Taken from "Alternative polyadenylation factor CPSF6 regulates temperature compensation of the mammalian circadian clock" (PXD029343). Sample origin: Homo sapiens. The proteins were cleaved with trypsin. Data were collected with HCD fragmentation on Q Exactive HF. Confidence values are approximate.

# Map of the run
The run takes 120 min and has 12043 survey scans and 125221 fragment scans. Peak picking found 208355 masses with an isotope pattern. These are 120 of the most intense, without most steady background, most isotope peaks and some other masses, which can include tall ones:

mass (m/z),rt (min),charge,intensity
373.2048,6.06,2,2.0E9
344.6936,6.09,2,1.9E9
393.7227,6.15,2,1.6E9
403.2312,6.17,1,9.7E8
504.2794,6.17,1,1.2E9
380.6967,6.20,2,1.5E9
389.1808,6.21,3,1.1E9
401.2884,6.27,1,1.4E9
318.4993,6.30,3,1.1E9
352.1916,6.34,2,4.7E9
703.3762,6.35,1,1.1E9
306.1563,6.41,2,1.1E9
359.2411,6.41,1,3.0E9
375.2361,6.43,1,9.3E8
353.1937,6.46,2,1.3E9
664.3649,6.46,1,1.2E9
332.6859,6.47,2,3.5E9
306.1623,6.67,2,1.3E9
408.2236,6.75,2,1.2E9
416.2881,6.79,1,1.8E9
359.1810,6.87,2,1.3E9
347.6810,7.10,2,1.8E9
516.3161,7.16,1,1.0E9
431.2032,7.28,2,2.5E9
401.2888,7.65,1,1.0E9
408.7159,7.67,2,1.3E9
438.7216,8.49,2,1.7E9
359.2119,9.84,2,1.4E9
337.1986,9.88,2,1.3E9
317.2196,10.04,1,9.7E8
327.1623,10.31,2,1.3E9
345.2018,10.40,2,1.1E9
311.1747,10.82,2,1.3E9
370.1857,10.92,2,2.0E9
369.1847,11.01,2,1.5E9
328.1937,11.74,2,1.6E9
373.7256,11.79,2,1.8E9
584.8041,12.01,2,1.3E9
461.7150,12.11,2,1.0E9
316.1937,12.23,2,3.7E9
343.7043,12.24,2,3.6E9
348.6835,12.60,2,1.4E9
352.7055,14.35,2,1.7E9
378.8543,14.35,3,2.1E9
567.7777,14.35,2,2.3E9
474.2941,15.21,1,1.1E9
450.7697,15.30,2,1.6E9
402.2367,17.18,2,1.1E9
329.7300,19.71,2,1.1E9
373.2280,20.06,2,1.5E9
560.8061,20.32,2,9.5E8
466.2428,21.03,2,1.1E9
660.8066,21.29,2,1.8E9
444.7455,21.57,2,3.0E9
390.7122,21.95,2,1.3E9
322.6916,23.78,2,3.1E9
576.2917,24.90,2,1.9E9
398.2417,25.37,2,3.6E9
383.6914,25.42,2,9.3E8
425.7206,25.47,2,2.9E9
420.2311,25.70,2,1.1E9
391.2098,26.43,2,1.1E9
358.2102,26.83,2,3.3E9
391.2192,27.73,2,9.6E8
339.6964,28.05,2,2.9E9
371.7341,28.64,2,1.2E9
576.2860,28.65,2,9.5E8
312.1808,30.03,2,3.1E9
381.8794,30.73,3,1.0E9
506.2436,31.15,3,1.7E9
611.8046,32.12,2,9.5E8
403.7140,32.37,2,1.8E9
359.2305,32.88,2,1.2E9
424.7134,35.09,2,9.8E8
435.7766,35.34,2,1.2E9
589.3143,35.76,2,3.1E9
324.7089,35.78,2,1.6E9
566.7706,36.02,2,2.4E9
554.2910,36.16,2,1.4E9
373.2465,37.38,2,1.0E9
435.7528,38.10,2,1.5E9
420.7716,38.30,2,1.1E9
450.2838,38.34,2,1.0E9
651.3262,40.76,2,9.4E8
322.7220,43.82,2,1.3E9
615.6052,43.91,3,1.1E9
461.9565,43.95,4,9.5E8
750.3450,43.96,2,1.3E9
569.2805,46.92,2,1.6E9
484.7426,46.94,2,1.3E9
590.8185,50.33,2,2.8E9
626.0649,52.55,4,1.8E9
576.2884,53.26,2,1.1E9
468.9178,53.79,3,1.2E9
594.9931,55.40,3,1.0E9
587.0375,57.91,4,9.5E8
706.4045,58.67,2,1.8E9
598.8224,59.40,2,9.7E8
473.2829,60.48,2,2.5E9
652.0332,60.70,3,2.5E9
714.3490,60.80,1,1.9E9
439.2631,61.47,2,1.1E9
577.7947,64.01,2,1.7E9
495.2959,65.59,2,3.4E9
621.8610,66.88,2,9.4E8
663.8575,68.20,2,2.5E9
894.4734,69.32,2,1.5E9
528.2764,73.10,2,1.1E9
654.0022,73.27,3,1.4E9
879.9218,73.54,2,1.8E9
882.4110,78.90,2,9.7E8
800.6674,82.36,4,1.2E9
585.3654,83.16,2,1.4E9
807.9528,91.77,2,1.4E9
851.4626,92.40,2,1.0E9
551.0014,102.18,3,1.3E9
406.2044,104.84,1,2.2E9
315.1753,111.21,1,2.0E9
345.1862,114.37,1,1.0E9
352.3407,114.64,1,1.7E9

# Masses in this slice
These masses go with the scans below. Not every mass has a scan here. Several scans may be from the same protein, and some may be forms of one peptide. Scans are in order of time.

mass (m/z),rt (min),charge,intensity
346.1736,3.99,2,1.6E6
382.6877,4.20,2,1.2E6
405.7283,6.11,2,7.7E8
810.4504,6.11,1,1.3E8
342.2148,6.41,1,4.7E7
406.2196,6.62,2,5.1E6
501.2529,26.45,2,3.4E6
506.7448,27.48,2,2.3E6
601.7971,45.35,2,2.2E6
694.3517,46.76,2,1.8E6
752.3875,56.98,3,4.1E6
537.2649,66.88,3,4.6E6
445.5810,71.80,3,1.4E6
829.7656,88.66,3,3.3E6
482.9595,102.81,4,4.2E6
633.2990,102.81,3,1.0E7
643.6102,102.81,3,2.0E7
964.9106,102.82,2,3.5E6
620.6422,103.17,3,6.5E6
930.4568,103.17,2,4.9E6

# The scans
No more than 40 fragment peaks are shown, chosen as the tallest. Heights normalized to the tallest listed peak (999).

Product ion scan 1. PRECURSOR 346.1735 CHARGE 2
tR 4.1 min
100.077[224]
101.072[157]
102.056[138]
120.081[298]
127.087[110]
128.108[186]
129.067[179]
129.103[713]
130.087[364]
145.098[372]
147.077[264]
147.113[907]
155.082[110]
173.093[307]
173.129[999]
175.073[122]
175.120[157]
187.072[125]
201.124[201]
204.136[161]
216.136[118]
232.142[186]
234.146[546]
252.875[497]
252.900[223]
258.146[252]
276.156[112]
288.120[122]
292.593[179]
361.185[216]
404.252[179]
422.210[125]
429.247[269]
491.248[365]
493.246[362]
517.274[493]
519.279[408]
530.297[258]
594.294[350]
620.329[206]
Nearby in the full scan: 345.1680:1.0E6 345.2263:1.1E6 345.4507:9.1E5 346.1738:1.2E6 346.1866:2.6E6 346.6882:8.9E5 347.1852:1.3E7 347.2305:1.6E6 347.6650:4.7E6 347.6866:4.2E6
Suggested sequence: SSGVEGR
Conf.: 0.90
What each peak is:
Imm-E	102.056
a2	147.077
b2	175.073
y1	175.120
y2	232.142
y3	361.185
y5	517.274

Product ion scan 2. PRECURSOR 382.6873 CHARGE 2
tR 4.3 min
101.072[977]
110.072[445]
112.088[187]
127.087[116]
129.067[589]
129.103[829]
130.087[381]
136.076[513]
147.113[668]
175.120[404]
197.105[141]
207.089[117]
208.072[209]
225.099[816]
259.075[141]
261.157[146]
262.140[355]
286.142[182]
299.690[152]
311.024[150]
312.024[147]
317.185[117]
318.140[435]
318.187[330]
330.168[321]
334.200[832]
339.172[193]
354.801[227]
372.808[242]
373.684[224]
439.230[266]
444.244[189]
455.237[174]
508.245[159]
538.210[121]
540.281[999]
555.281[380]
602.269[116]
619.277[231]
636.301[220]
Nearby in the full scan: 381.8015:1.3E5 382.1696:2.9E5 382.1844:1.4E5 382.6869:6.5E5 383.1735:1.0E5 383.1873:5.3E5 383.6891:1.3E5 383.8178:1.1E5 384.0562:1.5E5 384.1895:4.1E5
Suggested sequence: GAQM(ox)VDK
Conf.: 0.99
What each peak is:
a2	101.072
b2	129.067
y1-H2O	129.103
y1-NH3	130.087
y1	147.113
y2	262.140
parent-H2O²⁺	373.684
b5-CH4SO	439.230
y4-CH4SO	444.244
y4	508.245
y5-NH3	619.277
y5	636.301

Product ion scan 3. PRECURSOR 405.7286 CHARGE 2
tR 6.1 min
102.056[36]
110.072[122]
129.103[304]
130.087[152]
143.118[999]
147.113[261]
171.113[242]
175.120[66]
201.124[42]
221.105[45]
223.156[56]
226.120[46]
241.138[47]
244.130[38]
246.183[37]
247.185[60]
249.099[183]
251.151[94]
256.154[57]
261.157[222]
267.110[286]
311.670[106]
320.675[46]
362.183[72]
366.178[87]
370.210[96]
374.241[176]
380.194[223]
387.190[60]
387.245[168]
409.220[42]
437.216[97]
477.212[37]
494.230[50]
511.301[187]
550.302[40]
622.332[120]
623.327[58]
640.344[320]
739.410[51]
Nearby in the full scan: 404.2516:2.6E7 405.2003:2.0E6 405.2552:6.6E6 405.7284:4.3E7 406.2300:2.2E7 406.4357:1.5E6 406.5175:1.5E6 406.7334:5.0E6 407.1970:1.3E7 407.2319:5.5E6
Suggested sequence: AVEHINK
Conf.: 0.99
What each peak is:
Imm-E	102.056
Imm-H	110.072
y1-H2O	129.103
y1-NH3	130.087
a2	143.118
y1	147.113
b2	171.113
int(HI-CO)	223.156
y2-NH3	244.130
int(EH-H2O)	249.099
int(HI)	251.151
y4²⁺	256.154
y2	261.157
int(EH)	267.110
y5-H2O²⁺	311.670
y5²⁺	320.675
int(EHI-H2O)	362.183
int(VEH)	366.178
y6²⁺	370.210
y3	374.241
int(EHI)	380.194
a4	409.220
b4	437.216
y4	511.301
b5	550.302
y5-H2O	622.332
y5	640.344
y6	739.410

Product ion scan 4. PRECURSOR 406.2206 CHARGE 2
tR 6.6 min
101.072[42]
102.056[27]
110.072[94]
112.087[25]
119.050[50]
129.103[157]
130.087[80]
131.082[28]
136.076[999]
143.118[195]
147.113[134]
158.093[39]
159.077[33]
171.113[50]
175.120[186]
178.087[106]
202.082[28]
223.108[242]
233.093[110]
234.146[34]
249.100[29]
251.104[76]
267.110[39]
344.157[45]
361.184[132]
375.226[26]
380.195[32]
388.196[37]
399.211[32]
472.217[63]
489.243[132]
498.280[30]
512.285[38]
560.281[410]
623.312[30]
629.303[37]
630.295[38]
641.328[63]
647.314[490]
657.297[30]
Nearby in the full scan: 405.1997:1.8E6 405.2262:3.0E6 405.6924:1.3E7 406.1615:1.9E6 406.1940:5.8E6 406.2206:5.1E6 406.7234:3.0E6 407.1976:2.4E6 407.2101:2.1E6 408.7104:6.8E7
Against scan 3, this peptide measures about 0.98 Da heavier. The peaks in common include scan 3's b2 and y1. Shifted by that mass: scan 3's y3 to 375.226, y4 to 512.285, y5 to 641.328.
Suggested sequence: AVEHIN(deam)K
Conf.: 0.95
What each peak is:
Imm-E	102.056
Imm-H	110.072
y1-H2O	129.103
y1-NH3	130.087
a2	143.118
y1	147.113
b2	171.113
y3	375.226
int(EHI)	380.195
y4	512.285
y5-H2O	623.312
y5	641.328
b6-H2O	647.314

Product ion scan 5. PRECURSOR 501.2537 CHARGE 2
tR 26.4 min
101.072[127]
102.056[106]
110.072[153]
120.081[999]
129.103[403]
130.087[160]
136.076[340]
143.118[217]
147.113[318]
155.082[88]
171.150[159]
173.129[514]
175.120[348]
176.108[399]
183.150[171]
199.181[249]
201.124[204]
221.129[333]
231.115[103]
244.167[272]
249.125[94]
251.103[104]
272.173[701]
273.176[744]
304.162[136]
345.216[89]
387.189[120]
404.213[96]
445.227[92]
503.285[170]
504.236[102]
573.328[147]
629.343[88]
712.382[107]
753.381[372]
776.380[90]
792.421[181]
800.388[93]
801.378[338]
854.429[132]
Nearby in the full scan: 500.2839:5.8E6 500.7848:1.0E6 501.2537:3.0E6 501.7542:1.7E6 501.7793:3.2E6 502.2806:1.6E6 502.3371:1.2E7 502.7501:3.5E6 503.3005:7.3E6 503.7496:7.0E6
Suggested sequence: FTSYVQEK
Conf.: 0.99
What each peak is:
Imm-Q	101.072
Imm-E	102.056
Imm-F	120.081
y1-H2O	129.103
y1-NH3	130.087
Imm-Y	136.076
y1	147.113
a2	221.129
b2-H2O	231.115
b2	249.125
y3-NH3	387.189
y3	404.213
y4	503.285
y6	753.381
y7	854.429

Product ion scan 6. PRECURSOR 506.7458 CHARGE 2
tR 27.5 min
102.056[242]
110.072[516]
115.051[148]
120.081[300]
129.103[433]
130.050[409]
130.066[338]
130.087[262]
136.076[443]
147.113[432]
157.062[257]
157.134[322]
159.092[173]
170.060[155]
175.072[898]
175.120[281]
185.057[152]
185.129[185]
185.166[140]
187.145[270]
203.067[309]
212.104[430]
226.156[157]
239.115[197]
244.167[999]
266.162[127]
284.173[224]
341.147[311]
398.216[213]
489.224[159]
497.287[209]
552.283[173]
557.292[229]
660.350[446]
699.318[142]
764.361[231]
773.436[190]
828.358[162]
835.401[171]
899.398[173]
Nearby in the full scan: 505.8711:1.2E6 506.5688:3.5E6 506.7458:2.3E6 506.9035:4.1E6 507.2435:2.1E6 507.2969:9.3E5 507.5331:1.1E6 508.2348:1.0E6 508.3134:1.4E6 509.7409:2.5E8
Suggested sequence: LAEM(ox)ETFR
Conf.: 0.90
What each peak is:
Imm-E	102.056
Imm-F	120.081
a2	157.134
y1	175.120
b2	185.129
y4	552.283
y5	699.318
y6-CH4SO	764.361
y6	828.358
y7-CH4SO	835.401
y7	899.398

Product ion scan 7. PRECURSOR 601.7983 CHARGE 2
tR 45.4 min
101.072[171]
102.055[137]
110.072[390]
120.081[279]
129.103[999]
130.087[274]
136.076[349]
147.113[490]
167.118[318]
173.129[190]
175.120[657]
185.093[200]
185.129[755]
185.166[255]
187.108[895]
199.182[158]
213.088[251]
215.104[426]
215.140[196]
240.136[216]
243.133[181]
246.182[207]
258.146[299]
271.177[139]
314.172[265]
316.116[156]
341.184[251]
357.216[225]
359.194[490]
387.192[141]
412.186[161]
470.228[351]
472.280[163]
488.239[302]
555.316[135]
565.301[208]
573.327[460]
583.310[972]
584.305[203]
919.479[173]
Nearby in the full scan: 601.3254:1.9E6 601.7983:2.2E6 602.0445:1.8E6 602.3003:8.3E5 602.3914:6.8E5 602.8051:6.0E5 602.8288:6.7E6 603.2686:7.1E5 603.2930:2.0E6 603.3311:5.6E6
Suggested sequence: (pyro)-QATQVLQEM(ox)R
Conf.: 0.55
Also possible: something else (prob. 0.45)
What each peak is:
Imm-Q	101.072
Imm-E	102.055
y1	175.120
b4	412.186
y7	919.479

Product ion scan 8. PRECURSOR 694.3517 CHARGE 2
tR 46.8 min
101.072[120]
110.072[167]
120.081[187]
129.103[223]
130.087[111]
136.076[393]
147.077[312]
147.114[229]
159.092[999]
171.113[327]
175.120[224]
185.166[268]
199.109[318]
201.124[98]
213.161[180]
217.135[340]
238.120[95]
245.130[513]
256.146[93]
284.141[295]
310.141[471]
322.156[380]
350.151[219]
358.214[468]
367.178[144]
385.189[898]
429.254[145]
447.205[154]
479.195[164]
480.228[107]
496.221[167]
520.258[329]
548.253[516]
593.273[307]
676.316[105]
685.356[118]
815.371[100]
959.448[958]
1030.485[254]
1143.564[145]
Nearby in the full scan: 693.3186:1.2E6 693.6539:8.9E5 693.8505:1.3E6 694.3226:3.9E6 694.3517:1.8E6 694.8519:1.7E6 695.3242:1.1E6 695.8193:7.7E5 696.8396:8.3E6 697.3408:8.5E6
Suggested sequence: PFLAPETTSPGDR
Conf.: 0.85
Also possible: something else (prob. 0.15)
What each peak is:
Imm-F	120.081
y1	175.120
a2	217.135
b2	245.130
b3	358.214
y7²⁺	367.178
b4	429.254
y9²⁺	480.228
y9	959.448
y10	1030.485
y11	1143.564

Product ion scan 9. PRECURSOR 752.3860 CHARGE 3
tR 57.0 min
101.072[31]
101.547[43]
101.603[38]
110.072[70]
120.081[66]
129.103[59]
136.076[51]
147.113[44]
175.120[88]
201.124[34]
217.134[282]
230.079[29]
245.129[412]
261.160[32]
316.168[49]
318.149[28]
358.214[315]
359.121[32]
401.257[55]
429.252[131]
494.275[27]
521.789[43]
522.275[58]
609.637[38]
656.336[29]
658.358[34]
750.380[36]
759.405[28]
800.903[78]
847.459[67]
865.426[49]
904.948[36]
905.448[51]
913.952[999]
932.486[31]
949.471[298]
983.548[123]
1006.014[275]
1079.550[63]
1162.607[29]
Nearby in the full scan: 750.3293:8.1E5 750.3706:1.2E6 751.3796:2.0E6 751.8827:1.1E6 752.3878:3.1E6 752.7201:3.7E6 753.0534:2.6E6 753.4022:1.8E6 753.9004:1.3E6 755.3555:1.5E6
Relative to scan 8, this peptide measures about 867.45 Da heavier. The peaks in common include that scan's b2, b3, b4 and y1. Moved by the same mass, divided by the ion's charge: that scan's y7²⁺ to 800.903 (y15²⁺ here), y9²⁺ to 913.952 (y17²⁺ here).
Suggested sequence: PFLAPETTSPGDRVETPVGER
Conf.: 0.99
What each peak is:
Imm-F	120.081
y1	175.120
a2	217.134
b2	245.129
int(FL)	261.160
b3	358.214
a4	401.257
b4	429.252
y9²⁺	521.789
y12²⁺	656.336
y6	658.358
y14²⁺	750.380
y15²⁺	800.903
y16²⁺	865.426
y17-H2O²⁺	904.948
y17-H2O²⁺+i	905.448
y17²⁺	913.952
y18²⁺	949.471
y19²⁺	1006.014
y20²⁺	1079.550

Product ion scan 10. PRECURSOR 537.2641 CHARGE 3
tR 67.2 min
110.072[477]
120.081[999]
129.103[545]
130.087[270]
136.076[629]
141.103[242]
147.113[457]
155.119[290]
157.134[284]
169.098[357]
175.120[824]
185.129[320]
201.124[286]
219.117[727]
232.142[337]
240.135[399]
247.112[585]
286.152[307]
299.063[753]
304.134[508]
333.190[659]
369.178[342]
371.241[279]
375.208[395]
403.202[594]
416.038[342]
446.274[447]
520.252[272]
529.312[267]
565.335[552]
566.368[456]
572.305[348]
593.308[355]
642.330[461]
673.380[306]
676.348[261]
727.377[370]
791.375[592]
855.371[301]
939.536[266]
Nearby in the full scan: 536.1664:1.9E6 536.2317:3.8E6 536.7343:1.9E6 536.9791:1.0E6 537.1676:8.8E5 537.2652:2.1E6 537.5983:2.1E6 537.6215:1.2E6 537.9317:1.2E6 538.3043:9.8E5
Suggested sequence: M(ox)VGVPAALDM(diox)MLTGR
Conf.: 0.50
Also possible: M(ox)VGVPAALDMM(diox)LTGR (prob. 0.40)
What each peak is under the best match:
y1	175.120
a2	219.117
y2	232.142
b3-CH4SO	240.135
b2	247.112
b3	304.134
y3	333.190
a4	375.208
b4	403.202
y4	446.274
y9²⁺	520.252
b7	642.330
y7	855.371

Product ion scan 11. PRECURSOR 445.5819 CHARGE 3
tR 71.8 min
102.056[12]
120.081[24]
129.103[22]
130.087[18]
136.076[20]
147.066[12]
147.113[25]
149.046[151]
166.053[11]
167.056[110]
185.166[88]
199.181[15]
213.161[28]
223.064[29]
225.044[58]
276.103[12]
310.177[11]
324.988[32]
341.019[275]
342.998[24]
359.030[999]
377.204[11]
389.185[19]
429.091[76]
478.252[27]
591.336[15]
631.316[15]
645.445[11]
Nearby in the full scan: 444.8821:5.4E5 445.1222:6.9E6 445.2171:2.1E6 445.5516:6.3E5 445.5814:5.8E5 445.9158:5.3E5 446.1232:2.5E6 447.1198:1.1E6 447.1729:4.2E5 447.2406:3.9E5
Suggested sequence: M(ox)QLLEIITTEK
Conf.: 0.90
What each peak is:
Imm-E	102.056
y1-H2O	129.103
y1-NH3	130.087
y1	147.113
b2	276.103
y3	377.204
b3	389.185
y4	478.252
y5	591.336
b5	631.316

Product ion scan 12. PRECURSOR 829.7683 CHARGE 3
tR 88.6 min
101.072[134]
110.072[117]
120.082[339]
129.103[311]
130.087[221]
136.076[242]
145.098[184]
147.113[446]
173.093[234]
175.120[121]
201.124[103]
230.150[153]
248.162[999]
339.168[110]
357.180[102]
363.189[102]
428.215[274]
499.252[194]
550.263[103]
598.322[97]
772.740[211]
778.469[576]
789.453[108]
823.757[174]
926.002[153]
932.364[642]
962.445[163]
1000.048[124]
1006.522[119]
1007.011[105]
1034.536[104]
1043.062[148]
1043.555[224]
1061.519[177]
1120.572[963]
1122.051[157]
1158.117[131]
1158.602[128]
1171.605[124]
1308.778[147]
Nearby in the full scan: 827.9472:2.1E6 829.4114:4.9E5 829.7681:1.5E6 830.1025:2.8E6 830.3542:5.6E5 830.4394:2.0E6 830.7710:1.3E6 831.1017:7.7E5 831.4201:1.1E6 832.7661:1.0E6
Suggested sequence: TATESFASDPILYRPVAVALDTK, carrying a sodium ion in place of a proton (+21.982 Da) at an undetermined site
Conf.: 0.40
Also possible: something else (prob. 0.60)
What each peak is:
Imm-F	120.082
y1-H2O	129.103
y1-NH3	130.087
Imm-Y	136.076
a2	145.098
y1	147.113
b2	173.093
y2-H2O	230.150
y2	248.162
y3	363.189
y14²⁺	778.469
parent-H2O³⁺	823.757
y17²⁺	926.002
b9	932.364
b19²⁺	1006.522
y19-NH3²⁺	1034.536
y19²⁺	1043.062
b21²⁺	1120.572
y21²⁺	1158.117

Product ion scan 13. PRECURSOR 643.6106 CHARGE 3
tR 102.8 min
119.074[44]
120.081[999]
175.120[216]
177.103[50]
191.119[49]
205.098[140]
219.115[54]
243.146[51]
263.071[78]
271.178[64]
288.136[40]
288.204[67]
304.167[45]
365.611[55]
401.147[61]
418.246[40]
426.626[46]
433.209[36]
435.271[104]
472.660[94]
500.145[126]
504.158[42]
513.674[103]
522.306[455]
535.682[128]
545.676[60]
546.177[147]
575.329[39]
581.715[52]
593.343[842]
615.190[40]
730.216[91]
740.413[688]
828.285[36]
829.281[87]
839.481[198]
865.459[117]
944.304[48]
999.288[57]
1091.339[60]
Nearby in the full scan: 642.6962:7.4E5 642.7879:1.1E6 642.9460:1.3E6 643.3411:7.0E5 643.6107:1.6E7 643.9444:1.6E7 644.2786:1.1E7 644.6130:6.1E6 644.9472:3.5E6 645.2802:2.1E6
Suggested sequence: FGVEQDVDM(ox)VFASFIR and an iron(III) ion in place of three protons (+52.911 Da), position not fixed by the fragments
Conf.: 0.90
What each peak is:
Imm-F	120.081
y1	175.120
a2	177.103
int(FA-CO)	191.119
b2	205.098
int(FA)	219.115
int(DM(ox))	263.071
y2-NH3	271.178
y2	288.204
b3	304.167
y3-NH3	418.246
b4	433.209
y3	435.271
y4	522.306
y5-H2O	575.329
y5	593.343
y6	740.413
b7	828.285
y7	839.481

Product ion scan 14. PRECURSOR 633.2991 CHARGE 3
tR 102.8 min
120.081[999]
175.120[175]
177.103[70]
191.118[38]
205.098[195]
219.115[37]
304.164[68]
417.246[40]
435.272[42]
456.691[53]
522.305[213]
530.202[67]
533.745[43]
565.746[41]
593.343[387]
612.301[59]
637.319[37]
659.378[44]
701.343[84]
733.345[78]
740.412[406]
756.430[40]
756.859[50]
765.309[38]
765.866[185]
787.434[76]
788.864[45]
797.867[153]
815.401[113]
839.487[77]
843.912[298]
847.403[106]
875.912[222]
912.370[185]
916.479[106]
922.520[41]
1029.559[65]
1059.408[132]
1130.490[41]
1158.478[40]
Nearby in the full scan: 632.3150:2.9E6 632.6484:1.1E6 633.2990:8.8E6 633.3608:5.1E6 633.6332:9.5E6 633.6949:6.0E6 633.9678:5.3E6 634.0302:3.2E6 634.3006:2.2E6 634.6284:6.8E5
Compared with scan 13, this peptide measures about 30.93 Da lighter. Recurring here: scan 13's b2, b3, y1, y3, y4, y5, y6 and y7.
Suggested sequence: FGVEQDVDM(ox)VFASFIR, carrying a sodium ion in place of a proton (+21.982 Da) at an undetermined site
Conf.: 0.90
What each peak is:
Imm-F	120.081
y1	175.120
a2	177.103
int(FA-CO)	191.118
b2	205.098
int(FA)	219.115
b3	304.164
y3	435.272
y4	522.305
y5	593.343
y12-CH4SO²⁺	701.343
y12²⁺	733.345
y6	740.412
y13-CH4SO²⁺	765.866
y13-H2O²⁺	788.864
y13²⁺	797.867
y14-CH4SO²⁺	815.401
y7	839.487
y15-CH4SO²⁺	843.912
y14²⁺	847.403
y15²⁺	875.912
b8	912.370
y8-CH4SO	922.520
b9	1059.408
a10	1130.490
b10	1158.478

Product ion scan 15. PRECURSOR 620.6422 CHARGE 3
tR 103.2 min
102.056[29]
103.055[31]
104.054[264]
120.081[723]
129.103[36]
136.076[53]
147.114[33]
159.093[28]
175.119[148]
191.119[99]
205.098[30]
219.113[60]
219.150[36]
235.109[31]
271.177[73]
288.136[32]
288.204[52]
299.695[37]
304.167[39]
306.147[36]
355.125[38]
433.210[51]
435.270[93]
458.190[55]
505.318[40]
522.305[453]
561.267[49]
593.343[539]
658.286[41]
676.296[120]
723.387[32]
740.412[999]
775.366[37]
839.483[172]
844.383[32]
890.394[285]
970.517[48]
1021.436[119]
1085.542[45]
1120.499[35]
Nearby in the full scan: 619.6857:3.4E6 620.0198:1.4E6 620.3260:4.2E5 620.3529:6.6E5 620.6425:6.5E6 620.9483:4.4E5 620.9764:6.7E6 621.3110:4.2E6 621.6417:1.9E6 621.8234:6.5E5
Against scan 14, the neutral mass is about 37.97 Da lighter. Shared peaks include that scan's b2, b3, y1, y3, y4, y5, y6 and y7. Shifted by that mass: that scan's b9 to 1021.436, b10 to 1120.499.
Suggested sequence: FGVEQDVDMVFASFIR
Conf.: 0.99
What each peak is:
Imm-E	102.056
Imm-M	104.054
Imm-F	120.081
y1	175.119
int(FA-CO)	191.119
b2	205.098
int(FA)	219.113
int(SF)	235.109
y2-NH3	271.177
int(FAS-H2O)	288.136
y2	288.204
b3	304.167
int(FAS)	306.147
b4	433.210
y3	435.270
int(QDVD)	458.190
y4	522.305
b5	561.267
y5	593.343
b6-H2O	658.286
b6	676.296
y6-NH3	723.387
y6	740.412
b7	775.366
y7	839.483
b8	890.394
y8	970.517
b9	1021.436
y9	1085.542
b10	1120.499

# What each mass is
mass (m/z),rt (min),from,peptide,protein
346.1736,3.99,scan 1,SSGVEGR,HK2 (or a close relative)
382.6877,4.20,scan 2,GAQM(ox)VDK,PLEKHO2
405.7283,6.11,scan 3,AVEHINK,ENO1
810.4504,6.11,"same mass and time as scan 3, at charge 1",AVEHINK,ENO1
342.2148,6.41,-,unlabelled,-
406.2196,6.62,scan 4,AVEHIN(deam)K,ENO1
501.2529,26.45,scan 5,FTSYVQEK,CERT1
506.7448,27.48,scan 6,LAEM(ox)ETFR,CERT1
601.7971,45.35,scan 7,(pyro)-QATQVLQEM(ox)R (uncertain),"PLEKHO2, if the peptide is right"
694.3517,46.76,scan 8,PFLAPETTSPGDR,PLEKHO2
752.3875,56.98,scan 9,PFLAPETTSPGDRVETPVGER,PLEKHO2
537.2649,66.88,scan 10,M(ox)VGVPAALDM(diox)MLTGR (site uncertain),HADHA
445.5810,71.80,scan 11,M(ox)QLLEIITTEK,HADHA
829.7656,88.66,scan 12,"TATESFASDPILYRPVAVALDTK, carrying a sodium ion in place of a proton (+21.982 Da) at an undetermined site (only a guess)","PKM, if the peptide is right"
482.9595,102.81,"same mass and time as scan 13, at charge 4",FGVEQDVDM(ox)VFASFIR with an iron(III) ion in place of three protons (+52.911 Da); the site is not settled,PKM
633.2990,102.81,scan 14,"FGVEQDVDM(ox)VFASFIR plus a sodium ion in place of a proton (+21.982 Da), site not determined",PKM
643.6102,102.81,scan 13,FGVEQDVDM(ox)VFASFIR with an iron(III) ion in place of three protons (+52.911 Da); the site is not settled,PKM
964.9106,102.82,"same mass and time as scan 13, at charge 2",FGVEQDVDM(ox)VFASFIR with an iron(III) ion in place of three protons (+52.911 Da) (unlocalised),PKM
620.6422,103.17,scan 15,FGVEQDVDMVFASFIR,PKM
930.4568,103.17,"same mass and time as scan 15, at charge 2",FGVEQDVDMVFASFIR,PKM

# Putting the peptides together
- Scans 2, 8 and 9: 3 peptides of Pleckstrin homology domain-containing family O member 2 (PLEKHO2, Q8TD55). These scans cover residues 15-21 and 209-229 of its 490 residues. Scan 7 may belong here too.
- Scans 5 and 6: 2 peptides of Ceramide transfer protein (CERT1, Q9Y5P4). These scans cover residues 161-168 and 609-616 of its 624 residues.
- Scans 10 and 11: 2 peptides of Trifunctional enzyme subunit alpha, mitochondrial (HADHA, P40939). These scans cover residues 191-205 and 506-516 of its 763 residues.